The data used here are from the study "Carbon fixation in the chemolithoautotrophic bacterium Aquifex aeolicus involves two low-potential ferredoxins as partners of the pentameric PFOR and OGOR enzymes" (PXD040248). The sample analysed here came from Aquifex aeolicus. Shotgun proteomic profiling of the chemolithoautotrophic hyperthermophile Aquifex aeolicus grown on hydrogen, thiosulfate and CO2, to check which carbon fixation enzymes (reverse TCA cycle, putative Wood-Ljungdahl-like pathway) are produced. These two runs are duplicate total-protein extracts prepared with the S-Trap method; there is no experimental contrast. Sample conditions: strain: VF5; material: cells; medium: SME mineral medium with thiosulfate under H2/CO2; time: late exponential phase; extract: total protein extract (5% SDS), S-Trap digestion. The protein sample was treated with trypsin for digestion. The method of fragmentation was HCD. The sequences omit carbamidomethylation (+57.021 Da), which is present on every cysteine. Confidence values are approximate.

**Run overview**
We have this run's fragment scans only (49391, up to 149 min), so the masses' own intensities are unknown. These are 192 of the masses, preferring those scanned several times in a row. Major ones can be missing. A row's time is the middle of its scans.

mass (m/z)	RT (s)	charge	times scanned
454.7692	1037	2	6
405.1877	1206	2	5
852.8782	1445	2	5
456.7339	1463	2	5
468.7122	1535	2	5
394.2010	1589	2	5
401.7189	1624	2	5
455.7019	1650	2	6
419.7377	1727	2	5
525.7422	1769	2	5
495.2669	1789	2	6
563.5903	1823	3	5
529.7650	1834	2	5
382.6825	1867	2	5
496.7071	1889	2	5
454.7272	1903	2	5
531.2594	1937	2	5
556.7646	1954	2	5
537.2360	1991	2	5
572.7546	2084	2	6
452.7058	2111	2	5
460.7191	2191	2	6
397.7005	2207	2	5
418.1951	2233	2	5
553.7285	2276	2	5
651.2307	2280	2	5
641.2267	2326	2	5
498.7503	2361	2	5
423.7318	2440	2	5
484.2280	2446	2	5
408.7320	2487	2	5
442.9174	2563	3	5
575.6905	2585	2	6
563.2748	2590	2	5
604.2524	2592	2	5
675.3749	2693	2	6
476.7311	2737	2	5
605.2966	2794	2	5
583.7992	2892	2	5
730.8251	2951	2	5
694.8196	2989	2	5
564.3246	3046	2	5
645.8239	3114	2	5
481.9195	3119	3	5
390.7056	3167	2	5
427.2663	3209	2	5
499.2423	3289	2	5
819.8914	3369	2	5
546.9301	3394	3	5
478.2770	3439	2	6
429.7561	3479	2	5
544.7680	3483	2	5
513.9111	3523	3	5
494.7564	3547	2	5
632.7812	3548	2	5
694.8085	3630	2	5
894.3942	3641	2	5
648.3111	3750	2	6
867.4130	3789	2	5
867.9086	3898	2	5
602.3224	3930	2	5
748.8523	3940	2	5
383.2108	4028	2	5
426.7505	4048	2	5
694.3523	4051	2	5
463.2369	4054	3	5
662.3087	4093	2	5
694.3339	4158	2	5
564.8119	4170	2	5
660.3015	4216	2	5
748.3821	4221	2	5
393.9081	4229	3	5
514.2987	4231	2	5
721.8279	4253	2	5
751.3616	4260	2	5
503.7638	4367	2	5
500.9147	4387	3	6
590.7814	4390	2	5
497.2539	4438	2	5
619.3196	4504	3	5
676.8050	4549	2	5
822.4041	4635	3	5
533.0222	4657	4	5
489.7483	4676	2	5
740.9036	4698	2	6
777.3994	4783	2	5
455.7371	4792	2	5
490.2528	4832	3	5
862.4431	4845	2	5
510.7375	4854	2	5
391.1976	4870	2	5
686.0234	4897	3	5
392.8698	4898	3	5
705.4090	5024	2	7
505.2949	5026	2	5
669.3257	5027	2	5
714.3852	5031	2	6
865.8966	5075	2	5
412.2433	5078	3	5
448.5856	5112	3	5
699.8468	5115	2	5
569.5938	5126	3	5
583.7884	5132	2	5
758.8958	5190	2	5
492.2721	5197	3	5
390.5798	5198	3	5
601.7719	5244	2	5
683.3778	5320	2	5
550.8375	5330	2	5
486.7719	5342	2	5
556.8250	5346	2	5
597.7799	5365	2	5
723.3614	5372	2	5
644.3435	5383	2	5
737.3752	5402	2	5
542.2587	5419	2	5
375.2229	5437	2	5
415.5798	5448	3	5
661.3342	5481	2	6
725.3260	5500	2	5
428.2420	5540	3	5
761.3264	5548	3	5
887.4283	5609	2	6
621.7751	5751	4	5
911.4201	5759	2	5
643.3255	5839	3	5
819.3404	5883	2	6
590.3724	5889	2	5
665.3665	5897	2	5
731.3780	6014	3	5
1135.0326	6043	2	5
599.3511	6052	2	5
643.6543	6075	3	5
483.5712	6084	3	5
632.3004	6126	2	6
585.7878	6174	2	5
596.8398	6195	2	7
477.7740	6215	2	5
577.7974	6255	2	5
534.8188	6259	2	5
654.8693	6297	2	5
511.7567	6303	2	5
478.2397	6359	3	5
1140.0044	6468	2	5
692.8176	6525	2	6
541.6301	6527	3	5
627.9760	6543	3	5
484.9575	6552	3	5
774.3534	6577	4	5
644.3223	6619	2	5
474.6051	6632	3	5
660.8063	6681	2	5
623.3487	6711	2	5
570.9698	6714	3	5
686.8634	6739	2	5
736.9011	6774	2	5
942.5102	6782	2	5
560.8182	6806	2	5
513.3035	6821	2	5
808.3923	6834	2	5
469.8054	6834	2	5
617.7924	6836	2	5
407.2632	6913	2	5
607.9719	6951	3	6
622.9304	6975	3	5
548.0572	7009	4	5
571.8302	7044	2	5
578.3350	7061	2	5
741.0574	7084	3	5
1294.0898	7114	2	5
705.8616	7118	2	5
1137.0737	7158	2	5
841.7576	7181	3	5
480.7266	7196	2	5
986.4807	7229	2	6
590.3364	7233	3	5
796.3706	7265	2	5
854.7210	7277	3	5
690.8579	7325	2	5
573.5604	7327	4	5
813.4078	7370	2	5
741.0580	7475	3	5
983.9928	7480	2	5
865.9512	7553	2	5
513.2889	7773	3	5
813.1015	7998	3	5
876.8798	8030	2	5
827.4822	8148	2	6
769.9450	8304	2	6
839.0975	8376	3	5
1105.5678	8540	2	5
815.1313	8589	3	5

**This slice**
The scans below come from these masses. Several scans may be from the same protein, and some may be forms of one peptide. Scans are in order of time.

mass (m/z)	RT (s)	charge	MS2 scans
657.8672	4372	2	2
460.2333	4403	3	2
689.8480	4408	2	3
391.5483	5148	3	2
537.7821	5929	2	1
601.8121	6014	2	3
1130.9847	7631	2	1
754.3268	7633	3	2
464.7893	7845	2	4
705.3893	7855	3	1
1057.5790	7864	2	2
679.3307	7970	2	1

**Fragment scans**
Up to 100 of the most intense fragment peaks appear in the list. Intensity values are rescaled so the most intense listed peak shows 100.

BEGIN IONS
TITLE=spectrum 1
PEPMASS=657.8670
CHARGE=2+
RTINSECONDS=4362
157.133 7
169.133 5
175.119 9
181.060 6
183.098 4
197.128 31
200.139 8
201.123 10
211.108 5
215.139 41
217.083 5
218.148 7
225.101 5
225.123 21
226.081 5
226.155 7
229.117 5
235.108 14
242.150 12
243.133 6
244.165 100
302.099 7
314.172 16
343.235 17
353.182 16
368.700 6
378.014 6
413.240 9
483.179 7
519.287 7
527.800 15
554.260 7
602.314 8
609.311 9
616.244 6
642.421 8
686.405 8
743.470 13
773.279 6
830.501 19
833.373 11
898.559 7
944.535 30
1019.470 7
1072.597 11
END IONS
Fragment matches: 244.165: y2 +PK, 343.235: y3 +V, 642.421: y6 +SVI, 743.470: y7 +T, 830.501: y8 +S, 944.535: y9 +N, 1072.597: y10 +Q, 243.133: b2 +EL, 226.155: y2-H2O, 527.800: y10-H2O++, 225.123: b2-H2O, 353.182: b3-H2O, 554.260: b5-H2O, 215.139: a2, 169.133: VP-CO internal, 197.128: VP internal, 242.150: LQ internal
Proposed peptide: ELQNSTSVIVPK (very high)
From: NADH-quinone oxidoreductase subunit C/D 1 (nuoC1, O66826)

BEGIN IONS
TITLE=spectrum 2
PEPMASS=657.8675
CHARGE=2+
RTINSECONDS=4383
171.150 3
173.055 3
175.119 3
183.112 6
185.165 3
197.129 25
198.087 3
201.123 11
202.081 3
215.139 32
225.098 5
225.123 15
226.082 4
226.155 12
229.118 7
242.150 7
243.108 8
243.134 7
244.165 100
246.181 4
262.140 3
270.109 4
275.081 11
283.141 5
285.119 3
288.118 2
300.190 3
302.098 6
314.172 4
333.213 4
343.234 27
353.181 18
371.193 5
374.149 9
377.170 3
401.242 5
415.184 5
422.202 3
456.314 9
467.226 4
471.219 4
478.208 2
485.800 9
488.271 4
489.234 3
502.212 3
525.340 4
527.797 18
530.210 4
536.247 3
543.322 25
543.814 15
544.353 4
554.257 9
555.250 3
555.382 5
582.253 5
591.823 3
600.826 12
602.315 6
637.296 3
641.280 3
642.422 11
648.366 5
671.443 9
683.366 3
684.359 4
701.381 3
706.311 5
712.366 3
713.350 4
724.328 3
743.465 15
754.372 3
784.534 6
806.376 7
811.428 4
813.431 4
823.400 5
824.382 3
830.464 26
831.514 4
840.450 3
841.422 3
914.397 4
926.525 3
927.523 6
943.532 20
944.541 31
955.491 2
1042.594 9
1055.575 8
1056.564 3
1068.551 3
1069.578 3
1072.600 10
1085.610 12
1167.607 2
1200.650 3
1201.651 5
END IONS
Same precursor as scan 1 and at about the same time. The peaks in common include that scan's b2, y2, y3, y6, y7, y9 and y10.
Fragment matches: 244.165: y2 +PK, 343.234: y3 +V, 456.314: y4 +I, 555.382: y5 +V, 642.422: y6 +S, 743.465: y7 +T, 944.541: y9 +NS, 1072.600: y10 +Q, 243.134: b2 +EL, 371.193: b3 +Q, 226.155: y2-H2O, 926.525: y9-H2O, 927.523: y9-NH3, 1055.575: y10-NH3, 527.797: y10-H2O++, 225.123: b2-H2O, 353.181: b3-H2O, 467.226: b4-H2O, 554.257: b5-H2O, 215.139: a2, 197.129: VP internal, 202.081: NS internal, 242.150: LQ internal, 243.108: QN internal, 300.190: SVI internal, 401.242: TSVI internal
Proposed peptide: ELQNSTSVIVPK (very high)
From: NADH-quinone oxidoreductase subunit C/D 1 (nuoC1, O66826)

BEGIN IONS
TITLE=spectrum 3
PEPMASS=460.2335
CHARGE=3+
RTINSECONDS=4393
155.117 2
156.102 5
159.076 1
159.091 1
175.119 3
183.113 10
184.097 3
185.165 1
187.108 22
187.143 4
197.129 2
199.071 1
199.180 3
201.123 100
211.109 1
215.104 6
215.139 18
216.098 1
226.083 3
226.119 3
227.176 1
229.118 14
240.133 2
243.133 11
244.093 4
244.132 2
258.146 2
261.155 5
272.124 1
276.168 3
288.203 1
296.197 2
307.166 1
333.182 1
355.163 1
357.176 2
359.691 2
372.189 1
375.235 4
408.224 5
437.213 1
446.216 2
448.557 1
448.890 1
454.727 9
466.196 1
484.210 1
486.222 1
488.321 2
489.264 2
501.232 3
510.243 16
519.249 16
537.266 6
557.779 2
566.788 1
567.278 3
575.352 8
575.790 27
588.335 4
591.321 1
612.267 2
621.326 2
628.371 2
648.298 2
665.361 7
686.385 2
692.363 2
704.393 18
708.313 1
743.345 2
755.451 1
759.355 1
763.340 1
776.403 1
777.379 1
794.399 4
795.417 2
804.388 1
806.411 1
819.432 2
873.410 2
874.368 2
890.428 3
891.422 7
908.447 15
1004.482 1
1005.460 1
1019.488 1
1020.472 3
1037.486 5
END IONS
Fragment matches: 261.155: y2 +NK, 408.224: y3 +F, 537.266: y4 +E, 665.361: y5 +K, 333.182: y5++, 794.399: y6 +E, 908.447: y7 +N, 454.727: y7++, 1037.486: y8 +E, 519.249: y8++, 575.790: y9++ +L, 229.118: b2 +DL, 244.132: y2-NH3, 777.379: y6-NH3, 890.428: y7-H2O, 891.422: y7-NH3, 446.216: y7-NH3++, 510.243: y8-H2O++, 566.788: y9-H2O++, 211.109: b2-H2O, 567.278: b5-H2O, 201.123: a2, 199.180: LL-CO internal, 215.139: LE-CO internal, 216.098: EN-CO internal, 226.083: EN-H2O internal, 227.176: LL internal, 240.133: EK-H2O internal, 243.133: LE internal, 244.093: EN internal, 258.146: EK internal, 357.176: LEN internal, 372.189: NEK internal, 486.222: LENE internal, 501.232: ENEK internal
Proposed peptide: DLLENEKEFNK (very high)
From: NADH-quinone oxidoreductase subunit C/D 1 (nuoC1, O66826)

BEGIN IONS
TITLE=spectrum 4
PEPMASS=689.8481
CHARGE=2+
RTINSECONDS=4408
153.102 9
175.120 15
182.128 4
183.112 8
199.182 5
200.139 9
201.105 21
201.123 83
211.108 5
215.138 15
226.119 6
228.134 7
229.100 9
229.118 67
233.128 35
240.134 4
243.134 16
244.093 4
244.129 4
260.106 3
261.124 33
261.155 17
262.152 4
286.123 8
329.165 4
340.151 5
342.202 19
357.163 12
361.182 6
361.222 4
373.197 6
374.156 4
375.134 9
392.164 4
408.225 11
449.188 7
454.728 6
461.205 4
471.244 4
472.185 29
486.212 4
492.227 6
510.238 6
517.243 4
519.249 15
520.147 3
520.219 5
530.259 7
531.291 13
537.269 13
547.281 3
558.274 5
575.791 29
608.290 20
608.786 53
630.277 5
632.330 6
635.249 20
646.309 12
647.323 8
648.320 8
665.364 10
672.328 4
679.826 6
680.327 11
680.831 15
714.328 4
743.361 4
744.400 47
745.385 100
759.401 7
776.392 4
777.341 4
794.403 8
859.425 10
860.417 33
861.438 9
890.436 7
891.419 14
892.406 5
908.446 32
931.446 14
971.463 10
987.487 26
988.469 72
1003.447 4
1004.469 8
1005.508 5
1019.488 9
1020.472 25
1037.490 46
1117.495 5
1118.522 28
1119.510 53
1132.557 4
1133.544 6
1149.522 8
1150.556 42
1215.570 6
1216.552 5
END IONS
Same neutral mass as scan 3, at another charge and at about the same time. Recurring here: that scan's y4, y5, y6, y7, y7++, y8, y8++ and y9++.
Fragment matches: 261.155: y2 +NK, 408.225: y3 +F, 537.269: y4 +E, 665.364: y5 +K, 794.403: y6 +E, 908.446: y7 +N, 454.728: y7++, 1037.490: y8 +E, 519.249: y8++, 1150.556: y9 +L, 575.791: y9++, 632.330: y10++ +L, 229.118: b2 +DL, 342.202: b3 +L, 471.244: b4 +E, 714.328: b6 +NE, 971.463: b8 +KE, 1118.522: b9 +F, 244.129: y2-NH3, 776.392: y6-H2O, 890.436: y7-H2O, 891.419: y7-NH3, 1019.488: y8-H2O, 1020.472: y8-NH3, 510.238: y8-H2O++, 1132.557: y9-H2O, 1133.544: y9-NH3, 211.108: b2-H2O, 201.123: a2, 680.831: p-H2O++
Proposed peptide: DLLENEKEFNK (very high)
From: NADH-quinone oxidoreductase subunit C/D 1 (nuoC1, O66826)
Looks chimeric with: YPMGADPTGQVSR [z=2] - 175.120: y1, 261.124: b2, 262.152: y2, 361.222: y3, 392.164: b3, 449.188: b4, 520.219: b5, 635.249: b6, 744.400: y7, 859.425: y8, 987.487: y10, 1117.495: b11, 1215.570: y12

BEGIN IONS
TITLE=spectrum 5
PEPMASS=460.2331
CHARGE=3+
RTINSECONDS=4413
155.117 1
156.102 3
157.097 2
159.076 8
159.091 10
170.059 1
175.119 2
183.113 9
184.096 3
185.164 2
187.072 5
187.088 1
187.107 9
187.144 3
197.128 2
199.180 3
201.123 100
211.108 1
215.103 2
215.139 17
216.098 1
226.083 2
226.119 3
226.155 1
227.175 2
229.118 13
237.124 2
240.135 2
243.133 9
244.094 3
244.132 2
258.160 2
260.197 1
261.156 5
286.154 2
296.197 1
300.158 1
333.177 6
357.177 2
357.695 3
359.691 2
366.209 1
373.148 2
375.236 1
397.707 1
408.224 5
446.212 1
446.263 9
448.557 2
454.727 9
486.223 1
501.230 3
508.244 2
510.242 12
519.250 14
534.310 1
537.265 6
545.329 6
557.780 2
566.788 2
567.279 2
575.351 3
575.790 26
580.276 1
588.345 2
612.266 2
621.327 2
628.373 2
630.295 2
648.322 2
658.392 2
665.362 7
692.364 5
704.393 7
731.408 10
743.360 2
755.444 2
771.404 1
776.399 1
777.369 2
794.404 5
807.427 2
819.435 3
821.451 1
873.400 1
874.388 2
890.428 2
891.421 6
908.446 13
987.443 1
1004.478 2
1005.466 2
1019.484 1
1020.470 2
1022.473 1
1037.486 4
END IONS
Same precursor as scan 3 and at about the same time. Shared peaks include scan 3's y4, y5, y6, y7, y7++, y8, y8++ and y9++.
Fragment matches: 261.156: y2 +NK, 408.224: y3 +F, 537.265: y4 +E, 665.362: y5 +K, 794.404: y6 +E, 397.707: y6++, 908.446: y7 +N, 454.727: y7++, 1037.486: y8 +E, 519.250: y8++, 575.790: y9++ +L, 229.118: b2 +DL, 244.132: y2-NH3, 776.399: y6-H2O, 890.428: y7-H2O, 891.421: y7-NH3, 446.212: y7-NH3++, 1019.484: y8-H2O, 1020.470: y8-NH3, 510.242: y8-H2O++, 566.788: y9-H2O++, 211.108: b2-H2O, 567.279: b5-H2O, 201.123: a2, 199.180: LL-CO internal, 215.139: LE-CO internal, 216.098: EN-CO internal, 226.083: EN-H2O internal, 227.175: LL internal, 243.133: LE internal, 244.094: EN internal, 357.177: LEN internal, 501.230: ENEK internal
Proposed peptide: DLLENEKEFNK (very high)
From: NADH-quinone oxidoreductase subunit C/D 1 (nuoC1, O66826)

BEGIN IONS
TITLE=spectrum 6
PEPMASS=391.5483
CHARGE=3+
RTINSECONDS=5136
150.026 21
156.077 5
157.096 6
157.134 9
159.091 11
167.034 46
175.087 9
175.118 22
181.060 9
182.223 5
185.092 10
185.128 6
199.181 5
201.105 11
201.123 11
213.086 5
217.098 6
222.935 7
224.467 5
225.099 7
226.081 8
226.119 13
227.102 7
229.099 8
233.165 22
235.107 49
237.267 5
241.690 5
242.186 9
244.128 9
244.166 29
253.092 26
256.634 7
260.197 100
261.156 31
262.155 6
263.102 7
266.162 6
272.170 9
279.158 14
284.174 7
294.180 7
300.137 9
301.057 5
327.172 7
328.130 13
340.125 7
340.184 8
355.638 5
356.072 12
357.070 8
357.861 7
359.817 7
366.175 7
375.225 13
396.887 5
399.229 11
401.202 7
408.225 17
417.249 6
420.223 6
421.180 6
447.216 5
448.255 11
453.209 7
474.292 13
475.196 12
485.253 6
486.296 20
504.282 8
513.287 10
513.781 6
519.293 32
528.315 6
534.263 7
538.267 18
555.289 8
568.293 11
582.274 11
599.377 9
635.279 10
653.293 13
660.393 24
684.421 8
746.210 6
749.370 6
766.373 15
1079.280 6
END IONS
Fragment matches: 260.197: y2 +LK, 375.225: y3 +D, 474.292: y4 +V, 660.393: y6 +SV, 399.229: y7++ +H, 513.287: y9++ +LD, 242.186: y2-H2O, 504.282: y9-H2O++, 233.165: a2, 340.125: DHS internal, 366.175: LDH internal, 401.202: SVVD internal, 453.209: LDHS internal
Proposed peptide: FLDHSVVDLK (very high)
From: NADH-quinone oxidoreductase subunit C/D 1 (nuoC1, O66826)

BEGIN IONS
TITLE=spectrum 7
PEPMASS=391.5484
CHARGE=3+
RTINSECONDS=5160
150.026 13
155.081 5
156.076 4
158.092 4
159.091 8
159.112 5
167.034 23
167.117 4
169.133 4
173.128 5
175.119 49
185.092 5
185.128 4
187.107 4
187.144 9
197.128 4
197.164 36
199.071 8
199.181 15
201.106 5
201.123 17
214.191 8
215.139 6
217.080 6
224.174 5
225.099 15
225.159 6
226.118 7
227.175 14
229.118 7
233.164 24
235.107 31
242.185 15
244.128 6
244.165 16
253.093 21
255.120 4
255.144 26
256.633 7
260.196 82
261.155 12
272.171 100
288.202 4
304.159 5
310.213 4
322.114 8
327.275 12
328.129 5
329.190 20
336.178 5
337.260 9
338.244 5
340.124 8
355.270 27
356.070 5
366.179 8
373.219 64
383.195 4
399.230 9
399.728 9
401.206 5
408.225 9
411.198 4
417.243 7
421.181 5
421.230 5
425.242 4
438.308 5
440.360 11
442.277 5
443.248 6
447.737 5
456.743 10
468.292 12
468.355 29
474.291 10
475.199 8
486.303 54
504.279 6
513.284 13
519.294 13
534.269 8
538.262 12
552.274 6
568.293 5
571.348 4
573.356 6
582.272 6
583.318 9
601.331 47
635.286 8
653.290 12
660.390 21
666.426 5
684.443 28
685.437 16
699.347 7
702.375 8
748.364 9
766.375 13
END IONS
The same precursor as scan 6 and at about the same time. Shared peaks include that scan's y2, y4, y6, y7++ and y9++.
Fragment matches: 260.196: y2 +LK, 474.291: y4 +VD, 573.356: y5 +V, 660.390: y6 +S, 399.230: y7++ +H, 456.743: y8++ +D, 513.284: y9++ +L, 261.155: b2 +FL, 699.347: b6, 242.185: y2-H2O, 447.737: y8-H2O++, 504.279: y9-H2O++, 582.272: b5-H2O, 233.164: a2
Proposed peptide: FLDHSVVDLK (very high)
From: NADH-quinone oxidoreductase subunit C/D 1 (nuoC1, O66826)

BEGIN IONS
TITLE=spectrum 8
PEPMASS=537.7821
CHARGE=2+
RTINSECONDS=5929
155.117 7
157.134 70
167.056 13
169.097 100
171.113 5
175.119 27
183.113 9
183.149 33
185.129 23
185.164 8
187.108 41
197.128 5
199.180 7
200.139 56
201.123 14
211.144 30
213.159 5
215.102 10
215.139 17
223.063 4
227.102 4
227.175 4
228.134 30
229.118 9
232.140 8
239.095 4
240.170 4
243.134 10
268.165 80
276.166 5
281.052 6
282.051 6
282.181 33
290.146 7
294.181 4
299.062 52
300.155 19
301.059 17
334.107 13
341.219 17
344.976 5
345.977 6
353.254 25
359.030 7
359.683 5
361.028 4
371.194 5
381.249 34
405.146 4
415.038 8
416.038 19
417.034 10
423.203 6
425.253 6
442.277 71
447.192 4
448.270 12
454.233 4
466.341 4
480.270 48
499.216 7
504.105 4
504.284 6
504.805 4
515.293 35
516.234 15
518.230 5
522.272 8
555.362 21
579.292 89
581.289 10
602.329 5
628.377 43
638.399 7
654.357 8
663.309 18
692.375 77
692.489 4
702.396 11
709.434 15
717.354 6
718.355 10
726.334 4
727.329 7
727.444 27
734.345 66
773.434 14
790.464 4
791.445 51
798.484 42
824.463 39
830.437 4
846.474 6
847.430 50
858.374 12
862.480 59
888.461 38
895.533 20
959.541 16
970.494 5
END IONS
Fragment matches: 175.119: y1 +R, 290.146: y2 +D, 663.309: y5 +FPE, 734.345: y6 +A, 847.430: y7 +I, 228.134: b2 +NL, 341.219: b3 +I, 499.216: y4-NH3, 200.139: a2
Proposed peptide: NLIAFPEDR (high)
From: NADH-quinone oxidoreductase subunit C/D 1 (nuoC1, O66826)

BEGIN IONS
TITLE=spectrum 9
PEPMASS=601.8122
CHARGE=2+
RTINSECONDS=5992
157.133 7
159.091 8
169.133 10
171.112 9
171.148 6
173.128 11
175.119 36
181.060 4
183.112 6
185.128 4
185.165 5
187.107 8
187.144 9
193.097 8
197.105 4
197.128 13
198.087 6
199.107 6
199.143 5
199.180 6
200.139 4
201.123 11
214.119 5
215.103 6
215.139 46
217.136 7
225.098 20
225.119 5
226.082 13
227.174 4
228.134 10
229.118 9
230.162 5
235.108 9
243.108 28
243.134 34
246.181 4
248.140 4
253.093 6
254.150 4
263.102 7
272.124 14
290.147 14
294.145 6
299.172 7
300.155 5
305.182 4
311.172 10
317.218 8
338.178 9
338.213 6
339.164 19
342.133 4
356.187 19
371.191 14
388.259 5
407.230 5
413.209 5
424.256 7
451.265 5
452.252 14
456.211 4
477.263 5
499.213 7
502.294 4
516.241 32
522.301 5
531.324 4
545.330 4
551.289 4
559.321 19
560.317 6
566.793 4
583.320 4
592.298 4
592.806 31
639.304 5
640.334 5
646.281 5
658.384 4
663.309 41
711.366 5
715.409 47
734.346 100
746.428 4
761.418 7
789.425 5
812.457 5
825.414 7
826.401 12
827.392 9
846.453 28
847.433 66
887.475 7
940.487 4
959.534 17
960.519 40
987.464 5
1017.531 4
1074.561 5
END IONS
Compared with scan 8, the neutral mass is about 128.06 Da heavier. Recurring here: scan 8's y1, y2, y5, y6 and y7. Shifted by that mass: scan 8's b2 to 356.187 (b3 here).
Fragment matches: 175.119: y1 +R, 290.147: y2 +D, 516.241: y4 +PE, 663.309: y5 +F, 734.346: y6 +A, 847.433: y7 +I, 960.519: y8 +L, 1074.561: y9 +N, 243.108: b2 +QN, 356.187: b3 +L, 499.213: y4-NH3, 646.281: y5-NH3, 225.098: b2-H2O, 226.082: b2-NH3, 338.178: b3-H2O, 339.164: b3-NH3, 451.265: b4-H2O, 452.252: b4-NH3, 522.301: b5-H2O, 592.806: p-H2O++, 157.133: IA-CO internal, 185.128: IA internal, 199.180: LI-CO internal, 200.139: NL-CO internal, 227.174: LI internal, 228.134: NL internal
Proposed peptide: QNLIAFPEDR (very high)
From: NADH-quinone oxidoreductase subunit C/D 1 (nuoC1, O66826)
Looks chimeric with: FDLDAYTASAK [z=2] - 263.102: b2, 305.182: y3, 477.263: y5, 640.334: y6, 711.366: y7

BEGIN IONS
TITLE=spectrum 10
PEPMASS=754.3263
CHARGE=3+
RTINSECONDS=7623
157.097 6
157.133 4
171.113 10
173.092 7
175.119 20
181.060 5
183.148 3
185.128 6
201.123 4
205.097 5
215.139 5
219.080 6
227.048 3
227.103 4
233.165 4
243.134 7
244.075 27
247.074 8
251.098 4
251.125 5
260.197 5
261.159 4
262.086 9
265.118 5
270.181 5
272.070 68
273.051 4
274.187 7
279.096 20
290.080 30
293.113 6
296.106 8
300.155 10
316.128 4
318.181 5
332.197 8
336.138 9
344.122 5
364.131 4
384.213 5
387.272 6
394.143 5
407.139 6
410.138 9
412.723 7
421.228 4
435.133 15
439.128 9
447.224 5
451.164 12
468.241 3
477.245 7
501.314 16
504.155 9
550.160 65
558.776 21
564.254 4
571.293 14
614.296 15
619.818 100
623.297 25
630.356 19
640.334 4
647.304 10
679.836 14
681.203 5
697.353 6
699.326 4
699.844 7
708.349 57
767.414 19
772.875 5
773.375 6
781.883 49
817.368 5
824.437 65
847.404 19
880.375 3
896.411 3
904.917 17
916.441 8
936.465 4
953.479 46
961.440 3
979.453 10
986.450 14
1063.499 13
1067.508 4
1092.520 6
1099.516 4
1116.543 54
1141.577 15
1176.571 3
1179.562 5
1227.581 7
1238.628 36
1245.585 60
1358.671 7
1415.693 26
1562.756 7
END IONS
Fragment matches: 175.119: y1 +R, 274.187: y2 +V, 387.272: y3 +L, 501.314: y4 +N, 630.356: y5 +E, 767.414: y6 +H, 384.213: y6++, 824.437: y7 +G, 412.723: y7++, 953.479: y8 +E, 477.245: y8++, 1116.543: y9 +Y, 558.776: y9++, 1245.585: y10 +E, 623.297: y10++, 1358.671: y11 +I, 679.836: y11++, 1415.693: y12 +G, 708.349: y12++, 1562.756: y13 +F, 781.883: y13++, 847.404: y14++ +M, 904.917: y15++ +D, 986.450: y16++ +Y, 290.080: b2 +EC, 468.241: y8-H2O++, 1099.516: y9-NH3, 1227.581: y10-H2O, 614.296: y10-H2O++, 772.875: y13-H2O++, 773.375: y13-NH3++, 896.411: y15-NH3++, 272.070: b2-H2O, 435.133: b3-H2O, 550.160: b4-H2O, 681.203: b5-H2O, 262.086: a2, 171.113: GI internal, 205.097: FG internal, 215.139: IE-CO internal, 219.080: DM-CO internal, 243.134: IE internal, 247.074: DM internal, 265.118: EY-CO internal, 279.096: YD internal, 293.113: EY internal, 300.155: GIE internal, 318.181: FGI internal, 336.138: MFG internal, 394.143: DMF internal, 410.138: YDM internal, 439.128: CYD internal, 447.224: FGIE internal, 451.164: DMFG internal
Proposed peptide: ECYDMFGIEYEGHENLVR (very high)
From: NADH-quinone oxidoreductase subunit C/D 1 (nuoC1, O66826)

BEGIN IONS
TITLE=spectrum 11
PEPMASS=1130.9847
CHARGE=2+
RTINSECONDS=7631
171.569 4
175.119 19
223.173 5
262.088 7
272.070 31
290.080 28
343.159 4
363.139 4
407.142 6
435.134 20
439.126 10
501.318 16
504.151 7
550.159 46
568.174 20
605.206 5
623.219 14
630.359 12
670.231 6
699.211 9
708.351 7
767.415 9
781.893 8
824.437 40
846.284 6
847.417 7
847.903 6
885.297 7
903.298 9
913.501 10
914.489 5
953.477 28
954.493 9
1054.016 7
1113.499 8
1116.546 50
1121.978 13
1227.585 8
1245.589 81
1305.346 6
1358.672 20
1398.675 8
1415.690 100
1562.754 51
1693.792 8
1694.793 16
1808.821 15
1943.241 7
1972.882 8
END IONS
Same neutral mass as scan 10, in a different charge state and at about the same time. Shared peaks include that scan's y9, y10, y11, y12, y12++, y13, y13++ and y14++.
Fragment matches: 175.119: y1 +R, 501.318: y4 +NLV, 630.359: y5 +E, 767.415: y6 +H, 824.437: y7 +G, 953.477: y8 +E, 1116.546: y9 +Y, 1245.589: y10 +E, 1358.672: y11 +I, 1415.690: y12 +G, 708.351: y12++, 1562.754: y13 +F, 781.893: y13++, 1693.792: y14 +M, 847.417: y14++, 1808.821: y15 +D, 290.080: b2 +EC, 568.174: b4 +YD, 699.211: b5 +M, 846.284: b6 +F, 903.298: b7 +G, 1227.585: y10-H2O, 1398.675: y12-NH3, 272.070: b2-H2O, 435.134: b3-H2O, 550.159: b4-H2O, 885.297: b7-H2O, 262.088: a2, 1121.978: p-H2O++, 439.126: CYD internal, 1694.793: y14 M+1
Proposed peptide: ECYDMFGIEYEGHENLVR (very high)
From: NADH-quinone oxidoreductase subunit C/D 1 (nuoC1, O66826)

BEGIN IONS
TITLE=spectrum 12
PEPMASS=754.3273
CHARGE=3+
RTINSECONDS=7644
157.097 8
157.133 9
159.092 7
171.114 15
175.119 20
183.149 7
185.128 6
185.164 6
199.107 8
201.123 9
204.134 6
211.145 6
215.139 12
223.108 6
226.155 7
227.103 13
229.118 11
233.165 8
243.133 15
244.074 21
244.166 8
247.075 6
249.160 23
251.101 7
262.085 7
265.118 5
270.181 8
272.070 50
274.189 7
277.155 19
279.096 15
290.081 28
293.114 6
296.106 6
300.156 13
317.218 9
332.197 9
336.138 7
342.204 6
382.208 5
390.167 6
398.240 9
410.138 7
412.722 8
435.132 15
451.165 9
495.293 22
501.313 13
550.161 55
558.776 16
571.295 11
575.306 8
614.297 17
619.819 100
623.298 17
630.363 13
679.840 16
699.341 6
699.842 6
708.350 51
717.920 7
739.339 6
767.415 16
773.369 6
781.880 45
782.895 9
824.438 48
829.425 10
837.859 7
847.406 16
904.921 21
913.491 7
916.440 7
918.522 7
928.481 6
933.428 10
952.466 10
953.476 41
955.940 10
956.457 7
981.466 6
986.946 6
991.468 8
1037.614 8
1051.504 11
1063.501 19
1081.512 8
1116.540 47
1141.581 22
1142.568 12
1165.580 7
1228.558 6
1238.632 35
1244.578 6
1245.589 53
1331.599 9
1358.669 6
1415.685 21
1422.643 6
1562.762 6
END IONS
Same precursor as scan 10 and at about the same time. Shared peaks include that scan's y11, y11++, y12, y12++, y13, y13++, y14++ and y15++.
Fragment matches: 175.119: y1 +R, 274.189: y2 +V, 501.313: y4 +NL, 630.363: y5 +E, 767.415: y6 +H, 824.438: y7 +G, 412.722: y7++, 953.476: y8 +E, 1116.540: y9 +Y, 558.776: y9++, 1245.589: y10 +E, 623.298: y10++, 1358.669: y11 +I, 679.840: y11++, 1415.685: y12 +G, 708.350: y12++, 1562.762: y13 +F, 781.880: y13++, 847.406: y14++ +M, 904.921: y15++ +D, 290.081: b2 +EC, 1228.558: y10-NH3, 614.297: y10-H2O++, 699.341: y12-H2O++, 699.842: y12-NH3++, 773.369: y13-NH3++, 272.070: b2-H2O, 435.132: b3-H2O, 550.161: b4-H2O, 262.085: a2, 171.114: GI internal, 215.139: IE-CO internal, 243.133: IE internal, 247.075: DM internal, 251.101: YD-CO internal, 265.118: EY-CO internal, 279.096: YD internal, 293.114: EY internal, 300.156: GIE internal, 336.138: MFG internal, 410.138: YDM internal, 451.165: DMFG internal
Proposed peptide: ECYDMFGIEYEGHENLVR (very high)
From: NADH-quinone oxidoreductase subunit C/D 1 (nuoC1, O66826)

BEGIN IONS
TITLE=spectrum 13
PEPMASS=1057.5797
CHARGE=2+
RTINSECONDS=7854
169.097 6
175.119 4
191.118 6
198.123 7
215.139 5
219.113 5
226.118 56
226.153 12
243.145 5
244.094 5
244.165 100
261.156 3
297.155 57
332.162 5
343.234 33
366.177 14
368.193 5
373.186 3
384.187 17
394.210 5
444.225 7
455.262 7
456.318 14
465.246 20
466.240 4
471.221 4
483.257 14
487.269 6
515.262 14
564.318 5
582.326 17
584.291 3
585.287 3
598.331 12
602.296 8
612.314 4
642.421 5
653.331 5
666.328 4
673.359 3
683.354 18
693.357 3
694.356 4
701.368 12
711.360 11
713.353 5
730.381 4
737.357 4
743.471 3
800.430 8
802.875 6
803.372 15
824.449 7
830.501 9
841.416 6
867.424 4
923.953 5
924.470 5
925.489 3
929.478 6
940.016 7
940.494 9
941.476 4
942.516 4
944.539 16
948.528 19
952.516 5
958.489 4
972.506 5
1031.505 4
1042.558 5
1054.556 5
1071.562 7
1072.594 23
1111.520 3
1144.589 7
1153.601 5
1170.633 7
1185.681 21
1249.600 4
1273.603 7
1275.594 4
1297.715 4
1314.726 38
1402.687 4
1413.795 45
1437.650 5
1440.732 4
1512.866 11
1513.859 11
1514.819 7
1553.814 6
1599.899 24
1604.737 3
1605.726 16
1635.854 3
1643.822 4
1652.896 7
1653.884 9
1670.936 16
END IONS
Against scan 2, this peptide measures about 799.42 Da heavier. Shared peaks include that scan's y2, y3, y4, y6, y7, y9 and y10. Moved by the same mass: that scan's b2 to 1042.558 (b10 here).
Fragment matches: 244.165: y2 +PK, 343.234: y3 +V, 456.318: y4 +I, 642.421: y6 +SV, 743.471: y7 +T, 830.501: y8 +S, 944.539: y9 +N, 1072.594: y10 +Q, 1185.681: y11 +L, 1314.726: y12 +E, 1413.795: y13 +V, 1512.866: y14 +V, 1599.899: y15 +S, 1670.936: y16 +A, 948.528: y18++ +PQ, 219.113: b2 +AF, 444.225: b4 +PQ, 515.262: b5 +A, 602.296: b6 +S, 701.368: b7 +V, 800.430: b8 +V, 929.478: b9 +E, 1042.558: b10 +L, 1297.715: y12-NH3, 940.016: y18-NH3++, 584.291: b6-H2O, 683.354: b7-H2O, 1153.601: b11-NH3, 191.118: a2, 487.269: a5, 198.123: PQ-CO internal, 226.118: PQ internal, 297.155: PQA internal, 373.186: FPQ internal, 384.187: PQAS internal, 483.257: PQASV internal, 582.326: PQASVV internal, 1513.859: y14 M+1
Proposed peptide: AFPQASVVELQNSTSVIVPK (very high)
From: NADH-quinone oxidoreductase subunit C/D 1 (nuoC1, O66826)

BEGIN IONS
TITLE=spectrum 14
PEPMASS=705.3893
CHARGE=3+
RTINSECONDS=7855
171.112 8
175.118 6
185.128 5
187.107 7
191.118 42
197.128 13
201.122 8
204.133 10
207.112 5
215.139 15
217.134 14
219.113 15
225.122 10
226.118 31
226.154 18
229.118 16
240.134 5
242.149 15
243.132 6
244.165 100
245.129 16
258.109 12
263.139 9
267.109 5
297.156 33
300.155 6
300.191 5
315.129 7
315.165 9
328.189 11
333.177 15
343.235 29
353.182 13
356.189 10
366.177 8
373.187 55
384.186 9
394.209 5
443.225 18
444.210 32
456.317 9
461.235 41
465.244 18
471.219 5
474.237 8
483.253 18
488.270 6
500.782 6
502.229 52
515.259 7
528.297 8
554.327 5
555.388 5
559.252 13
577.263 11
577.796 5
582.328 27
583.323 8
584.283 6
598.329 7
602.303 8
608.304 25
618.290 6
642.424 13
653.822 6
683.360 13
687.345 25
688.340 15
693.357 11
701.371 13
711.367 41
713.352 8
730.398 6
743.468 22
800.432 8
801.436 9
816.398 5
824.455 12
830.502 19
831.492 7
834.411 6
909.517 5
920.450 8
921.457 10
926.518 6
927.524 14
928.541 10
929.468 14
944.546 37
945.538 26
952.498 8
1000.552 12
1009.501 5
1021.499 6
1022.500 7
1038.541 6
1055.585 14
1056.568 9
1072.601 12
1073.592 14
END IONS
Same neutral mass as scan 13, in a different charge state and at about the same time. Recurring here: scan 13's y2, y3, y4, y6, y7, y8, y9 and y10.
Fragment matches: 244.165: y2 +PK, 343.235: y3 +V, 456.317: y4 +I, 555.388: y5 +V, 642.424: y6 +S, 743.468: y7 +T, 830.502: y8 +S, 944.546: y9 +N, 1072.601: y10 +Q, 219.113: b2 +AF, 515.259: b5 +PQA, 602.303: b6 +S, 701.371: b7 +V, 800.432: b8 +V, 929.468: b9 +E, 226.154: y2-H2O, 926.518: y9-H2O, 927.524: y9-NH3, 1055.585: y10-NH3, 528.297: y10-NH3++, 584.283: b6-H2O, 683.360: b7-H2O, 191.118: a2, 297.156: PQA internal, 300.191: SVI internal, 328.189: VVE internal, 373.187: FPQ internal, 384.186: PQAS internal, 443.225: LQNS internal, 582.328: PQASVV internal
Proposed peptide: AFPQASVVELQNSTSVIVPK (very high)
From: NADH-quinone oxidoreductase subunit C/D 1 (nuoC1, O66826)

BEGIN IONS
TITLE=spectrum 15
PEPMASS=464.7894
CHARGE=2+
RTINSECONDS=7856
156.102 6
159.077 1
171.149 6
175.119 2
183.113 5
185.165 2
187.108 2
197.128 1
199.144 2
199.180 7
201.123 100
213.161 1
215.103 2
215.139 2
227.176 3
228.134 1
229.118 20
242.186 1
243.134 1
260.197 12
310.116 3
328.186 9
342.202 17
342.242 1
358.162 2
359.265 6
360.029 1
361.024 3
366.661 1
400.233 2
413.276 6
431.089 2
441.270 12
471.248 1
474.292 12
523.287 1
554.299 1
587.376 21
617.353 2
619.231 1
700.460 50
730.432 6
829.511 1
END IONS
Fragment matches: 260.197: y2 +LK, 359.265: y3 +V, 474.292: y4 +D, 587.376: y5 +I, 700.460: y6 +L, 229.118: b2 +DI, 342.202: b3 +L, 242.186: y2-H2O, 342.242: y3-NH3, 201.123: a2, 185.165: VL-CO internal, 187.108: DV-CO internal, 199.180: IL-CO internal, 213.161: VL internal, 215.103: DV internal, 227.176: IL internal, 328.186: IDV internal, 441.270: LIDV internal
Proposed peptide: DILIDVLK (very high)
From: NADH-quinone oxidoreductase subunit C/D 1 (nuoC1, O66826)

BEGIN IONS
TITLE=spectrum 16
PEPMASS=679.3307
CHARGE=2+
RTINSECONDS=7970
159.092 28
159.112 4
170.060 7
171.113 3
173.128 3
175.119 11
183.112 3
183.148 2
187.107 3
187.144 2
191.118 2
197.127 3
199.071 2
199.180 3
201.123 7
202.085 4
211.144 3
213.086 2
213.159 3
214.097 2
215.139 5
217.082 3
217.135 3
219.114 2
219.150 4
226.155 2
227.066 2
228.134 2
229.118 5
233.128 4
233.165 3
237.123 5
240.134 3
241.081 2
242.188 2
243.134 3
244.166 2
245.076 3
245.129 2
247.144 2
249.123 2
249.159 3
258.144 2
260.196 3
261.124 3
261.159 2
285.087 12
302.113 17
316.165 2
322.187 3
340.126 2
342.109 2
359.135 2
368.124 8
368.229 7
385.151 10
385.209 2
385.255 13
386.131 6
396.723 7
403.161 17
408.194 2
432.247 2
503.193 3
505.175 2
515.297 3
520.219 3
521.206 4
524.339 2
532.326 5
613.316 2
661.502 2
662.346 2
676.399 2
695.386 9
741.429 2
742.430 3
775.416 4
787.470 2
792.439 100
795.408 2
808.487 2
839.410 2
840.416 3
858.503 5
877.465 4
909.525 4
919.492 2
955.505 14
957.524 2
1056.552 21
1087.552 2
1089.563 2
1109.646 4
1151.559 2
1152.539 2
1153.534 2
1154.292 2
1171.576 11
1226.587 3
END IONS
Fragment matches: 175.119: y1 +R, 385.255: y3 +PL, 532.326: y4 +F, 695.386: y5 +Y, 792.439: y6 +P, 396.723: y6++, 955.505: y7 +Y, 1056.552: y8 +T, 1171.576: y9 +D, 302.113: b2 +WD, 403.161: b3 +T, 368.229: y3-NH3, 515.297: y4-NH3, 775.416: y6-NH3, 385.151: b3-H2O, 183.148: PL-CO internal, 199.071: DT-H2O internal, 211.144: PL internal, 217.082: DT internal, 217.135: FP-CO internal, 233.128: YP-CO internal, 245.129: FP internal, 261.124: YP internal, 408.194: PYF internal, 159.092: Imm-W
Proposed peptide: WDTYPYFPLR (very high)
From: NADH-quinone oxidoreductase subunit C/D 1 (nuoC1, O66826)

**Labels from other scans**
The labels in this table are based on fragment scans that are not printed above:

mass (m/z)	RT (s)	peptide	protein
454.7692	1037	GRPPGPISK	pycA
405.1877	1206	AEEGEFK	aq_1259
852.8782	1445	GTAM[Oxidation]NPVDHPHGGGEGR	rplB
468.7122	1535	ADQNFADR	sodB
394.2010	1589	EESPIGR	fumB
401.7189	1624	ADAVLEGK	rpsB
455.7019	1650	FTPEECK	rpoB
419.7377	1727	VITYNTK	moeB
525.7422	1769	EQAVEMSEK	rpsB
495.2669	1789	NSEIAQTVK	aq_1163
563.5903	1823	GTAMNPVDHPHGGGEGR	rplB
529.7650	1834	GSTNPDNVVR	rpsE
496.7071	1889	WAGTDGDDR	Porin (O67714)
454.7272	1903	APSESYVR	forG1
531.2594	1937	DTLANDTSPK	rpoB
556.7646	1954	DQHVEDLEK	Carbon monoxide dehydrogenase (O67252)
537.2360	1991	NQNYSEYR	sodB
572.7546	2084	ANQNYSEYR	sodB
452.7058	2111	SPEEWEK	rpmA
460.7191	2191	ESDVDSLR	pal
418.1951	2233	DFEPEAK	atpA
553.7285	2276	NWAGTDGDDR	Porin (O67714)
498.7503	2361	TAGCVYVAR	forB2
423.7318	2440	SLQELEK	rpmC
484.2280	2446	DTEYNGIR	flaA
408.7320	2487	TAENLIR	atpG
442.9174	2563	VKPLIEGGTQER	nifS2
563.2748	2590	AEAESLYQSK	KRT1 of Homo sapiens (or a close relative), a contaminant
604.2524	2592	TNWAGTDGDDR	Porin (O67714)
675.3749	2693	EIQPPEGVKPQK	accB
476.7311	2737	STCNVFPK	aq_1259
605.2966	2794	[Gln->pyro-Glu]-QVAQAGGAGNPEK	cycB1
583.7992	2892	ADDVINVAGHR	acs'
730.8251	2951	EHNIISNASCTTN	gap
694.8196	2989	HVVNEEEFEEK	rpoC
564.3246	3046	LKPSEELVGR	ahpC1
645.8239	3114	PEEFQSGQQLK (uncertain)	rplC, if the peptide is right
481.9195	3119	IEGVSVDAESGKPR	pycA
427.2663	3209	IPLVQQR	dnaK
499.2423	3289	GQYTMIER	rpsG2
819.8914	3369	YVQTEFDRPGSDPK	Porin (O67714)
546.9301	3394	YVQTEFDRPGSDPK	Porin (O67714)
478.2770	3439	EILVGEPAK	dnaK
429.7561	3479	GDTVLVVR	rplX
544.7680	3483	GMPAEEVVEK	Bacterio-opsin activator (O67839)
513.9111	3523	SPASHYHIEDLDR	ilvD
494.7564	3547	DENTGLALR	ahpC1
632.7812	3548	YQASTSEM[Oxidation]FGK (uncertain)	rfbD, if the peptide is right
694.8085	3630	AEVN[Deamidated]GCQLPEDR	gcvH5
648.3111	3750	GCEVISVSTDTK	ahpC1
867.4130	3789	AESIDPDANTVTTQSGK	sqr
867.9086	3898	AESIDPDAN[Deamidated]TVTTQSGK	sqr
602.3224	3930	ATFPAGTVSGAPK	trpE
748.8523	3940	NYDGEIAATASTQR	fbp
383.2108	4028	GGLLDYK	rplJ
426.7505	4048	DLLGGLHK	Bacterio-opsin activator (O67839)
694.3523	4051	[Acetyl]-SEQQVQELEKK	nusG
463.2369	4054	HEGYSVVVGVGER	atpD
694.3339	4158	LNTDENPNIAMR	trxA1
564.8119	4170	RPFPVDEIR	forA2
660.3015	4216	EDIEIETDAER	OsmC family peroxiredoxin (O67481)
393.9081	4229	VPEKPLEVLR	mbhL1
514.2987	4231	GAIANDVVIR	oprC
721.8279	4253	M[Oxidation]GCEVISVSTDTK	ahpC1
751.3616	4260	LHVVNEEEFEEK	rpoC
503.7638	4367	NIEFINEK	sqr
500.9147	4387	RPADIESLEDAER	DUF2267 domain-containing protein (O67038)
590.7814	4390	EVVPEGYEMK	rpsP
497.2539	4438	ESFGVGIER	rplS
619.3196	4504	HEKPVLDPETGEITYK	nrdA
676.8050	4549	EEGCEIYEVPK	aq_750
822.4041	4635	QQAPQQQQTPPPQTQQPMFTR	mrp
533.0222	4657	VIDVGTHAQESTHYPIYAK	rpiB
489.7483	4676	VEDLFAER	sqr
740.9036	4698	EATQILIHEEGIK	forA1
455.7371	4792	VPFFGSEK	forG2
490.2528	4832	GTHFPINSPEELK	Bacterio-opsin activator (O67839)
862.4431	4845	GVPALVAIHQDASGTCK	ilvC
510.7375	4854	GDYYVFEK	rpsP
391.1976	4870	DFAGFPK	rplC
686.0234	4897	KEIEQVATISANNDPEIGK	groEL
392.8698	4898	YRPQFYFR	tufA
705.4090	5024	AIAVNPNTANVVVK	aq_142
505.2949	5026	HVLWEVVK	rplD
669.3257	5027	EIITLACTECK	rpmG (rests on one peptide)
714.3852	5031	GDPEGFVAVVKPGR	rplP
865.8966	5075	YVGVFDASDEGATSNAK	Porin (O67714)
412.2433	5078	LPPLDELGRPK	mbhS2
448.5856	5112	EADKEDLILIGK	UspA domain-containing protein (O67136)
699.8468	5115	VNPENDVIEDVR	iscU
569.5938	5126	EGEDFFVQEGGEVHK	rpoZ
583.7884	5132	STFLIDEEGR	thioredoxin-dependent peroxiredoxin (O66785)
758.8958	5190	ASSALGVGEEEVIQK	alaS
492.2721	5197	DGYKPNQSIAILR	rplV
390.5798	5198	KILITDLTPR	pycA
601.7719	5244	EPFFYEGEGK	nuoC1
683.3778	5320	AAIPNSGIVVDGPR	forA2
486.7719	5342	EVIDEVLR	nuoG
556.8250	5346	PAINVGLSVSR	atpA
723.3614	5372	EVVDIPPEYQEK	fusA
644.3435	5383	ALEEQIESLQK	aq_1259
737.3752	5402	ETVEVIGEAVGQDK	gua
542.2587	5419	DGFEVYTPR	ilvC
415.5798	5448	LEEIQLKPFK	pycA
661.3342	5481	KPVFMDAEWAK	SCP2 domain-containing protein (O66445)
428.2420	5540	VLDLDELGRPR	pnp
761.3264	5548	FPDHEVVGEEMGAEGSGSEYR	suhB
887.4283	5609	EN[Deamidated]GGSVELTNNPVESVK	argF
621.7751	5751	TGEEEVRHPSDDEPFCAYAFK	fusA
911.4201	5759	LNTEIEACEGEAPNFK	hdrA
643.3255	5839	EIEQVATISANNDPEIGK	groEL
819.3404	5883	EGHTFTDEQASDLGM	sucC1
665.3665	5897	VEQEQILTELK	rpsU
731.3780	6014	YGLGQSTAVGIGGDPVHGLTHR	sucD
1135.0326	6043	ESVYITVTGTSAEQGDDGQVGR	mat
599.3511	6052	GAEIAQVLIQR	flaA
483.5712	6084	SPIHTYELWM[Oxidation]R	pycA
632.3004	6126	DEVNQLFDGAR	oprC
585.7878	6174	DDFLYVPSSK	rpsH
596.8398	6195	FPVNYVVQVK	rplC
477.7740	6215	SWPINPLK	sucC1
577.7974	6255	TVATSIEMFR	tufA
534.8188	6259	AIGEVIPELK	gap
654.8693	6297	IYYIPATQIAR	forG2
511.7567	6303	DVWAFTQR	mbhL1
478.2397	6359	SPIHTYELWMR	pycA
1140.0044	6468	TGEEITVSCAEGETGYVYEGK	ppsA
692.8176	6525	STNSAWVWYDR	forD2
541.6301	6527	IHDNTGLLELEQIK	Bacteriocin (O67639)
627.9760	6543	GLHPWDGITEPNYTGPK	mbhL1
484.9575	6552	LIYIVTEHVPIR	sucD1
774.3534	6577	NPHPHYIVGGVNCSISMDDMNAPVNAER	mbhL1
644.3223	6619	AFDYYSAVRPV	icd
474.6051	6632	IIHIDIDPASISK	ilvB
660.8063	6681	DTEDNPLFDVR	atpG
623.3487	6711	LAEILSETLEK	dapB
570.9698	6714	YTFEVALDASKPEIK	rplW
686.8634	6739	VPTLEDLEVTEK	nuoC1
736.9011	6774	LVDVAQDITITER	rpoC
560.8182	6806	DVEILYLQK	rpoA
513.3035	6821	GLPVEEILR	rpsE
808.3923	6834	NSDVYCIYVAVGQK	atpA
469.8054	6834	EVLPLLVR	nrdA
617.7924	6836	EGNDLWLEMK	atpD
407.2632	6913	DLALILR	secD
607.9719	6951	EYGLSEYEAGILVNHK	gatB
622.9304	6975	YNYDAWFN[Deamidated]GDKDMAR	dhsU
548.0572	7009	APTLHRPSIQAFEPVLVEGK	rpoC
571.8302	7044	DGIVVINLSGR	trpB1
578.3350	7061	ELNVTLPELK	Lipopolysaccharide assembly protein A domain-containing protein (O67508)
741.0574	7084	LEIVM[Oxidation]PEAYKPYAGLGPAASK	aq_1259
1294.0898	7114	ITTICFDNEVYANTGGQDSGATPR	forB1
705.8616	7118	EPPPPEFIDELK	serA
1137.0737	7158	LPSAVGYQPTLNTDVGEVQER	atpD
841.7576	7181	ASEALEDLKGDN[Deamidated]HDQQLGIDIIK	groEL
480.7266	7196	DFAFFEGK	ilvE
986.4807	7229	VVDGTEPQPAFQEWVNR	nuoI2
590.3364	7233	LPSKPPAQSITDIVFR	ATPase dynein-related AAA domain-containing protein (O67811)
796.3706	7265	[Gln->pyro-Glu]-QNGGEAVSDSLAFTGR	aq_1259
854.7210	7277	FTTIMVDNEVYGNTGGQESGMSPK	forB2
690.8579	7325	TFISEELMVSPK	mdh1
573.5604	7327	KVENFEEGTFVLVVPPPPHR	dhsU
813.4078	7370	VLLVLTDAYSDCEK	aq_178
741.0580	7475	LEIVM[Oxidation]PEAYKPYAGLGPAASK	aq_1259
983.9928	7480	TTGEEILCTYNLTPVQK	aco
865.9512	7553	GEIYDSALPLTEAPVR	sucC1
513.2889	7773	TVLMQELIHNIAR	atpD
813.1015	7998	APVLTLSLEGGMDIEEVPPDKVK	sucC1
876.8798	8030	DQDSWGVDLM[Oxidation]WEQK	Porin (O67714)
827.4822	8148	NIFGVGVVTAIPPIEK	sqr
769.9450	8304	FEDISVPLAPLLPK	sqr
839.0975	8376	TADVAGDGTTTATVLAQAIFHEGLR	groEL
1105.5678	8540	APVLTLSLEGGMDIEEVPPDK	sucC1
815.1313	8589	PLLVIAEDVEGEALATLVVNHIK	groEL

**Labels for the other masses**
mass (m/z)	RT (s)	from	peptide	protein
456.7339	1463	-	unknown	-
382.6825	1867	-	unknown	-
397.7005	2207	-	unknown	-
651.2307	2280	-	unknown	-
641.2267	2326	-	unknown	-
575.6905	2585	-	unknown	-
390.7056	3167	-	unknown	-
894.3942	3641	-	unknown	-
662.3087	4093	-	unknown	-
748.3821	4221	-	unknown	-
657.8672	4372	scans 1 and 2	ELQNSTSVIVPK	nuoC1
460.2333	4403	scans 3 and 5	DLLENEKEFNK	nuoC1
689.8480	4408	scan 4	DLLENEKEFNK	nuoC1
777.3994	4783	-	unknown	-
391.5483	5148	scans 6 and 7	FLDHSVVDLK	nuoC1
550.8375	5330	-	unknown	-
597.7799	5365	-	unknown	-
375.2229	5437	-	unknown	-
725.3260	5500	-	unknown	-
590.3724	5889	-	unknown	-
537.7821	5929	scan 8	NLIAFPEDR	nuoC1
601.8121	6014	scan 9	QNLIAFPEDR	nuoC1
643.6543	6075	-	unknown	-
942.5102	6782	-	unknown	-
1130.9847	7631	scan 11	ECYDMFGIEYEGHENLVR	nuoC1
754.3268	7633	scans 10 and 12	ECYDMFGIEYEGHENLVR	nuoC1
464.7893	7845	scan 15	DILIDVLK	nuoC1
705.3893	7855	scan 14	AFPQASVVELQNSTSVIVPK	nuoC1
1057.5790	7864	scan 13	AFPQASVVELQNSTSVIVPK	nuoC1
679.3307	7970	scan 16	WDTYPYFPLR	nuoC1

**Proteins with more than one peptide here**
- Scans 1, 2, 3, 4, 5, 6, 7, 8, 9, 10, 11, 12, 13, 14, 15 and 16: 9 peptides of NADH-quinone oxidoreductase subunit C/D 1 (nuoC1, O66826). These scans cover residues 15-42, 53-73, 77-86, 131-148 and 152-161 of its 593 residues.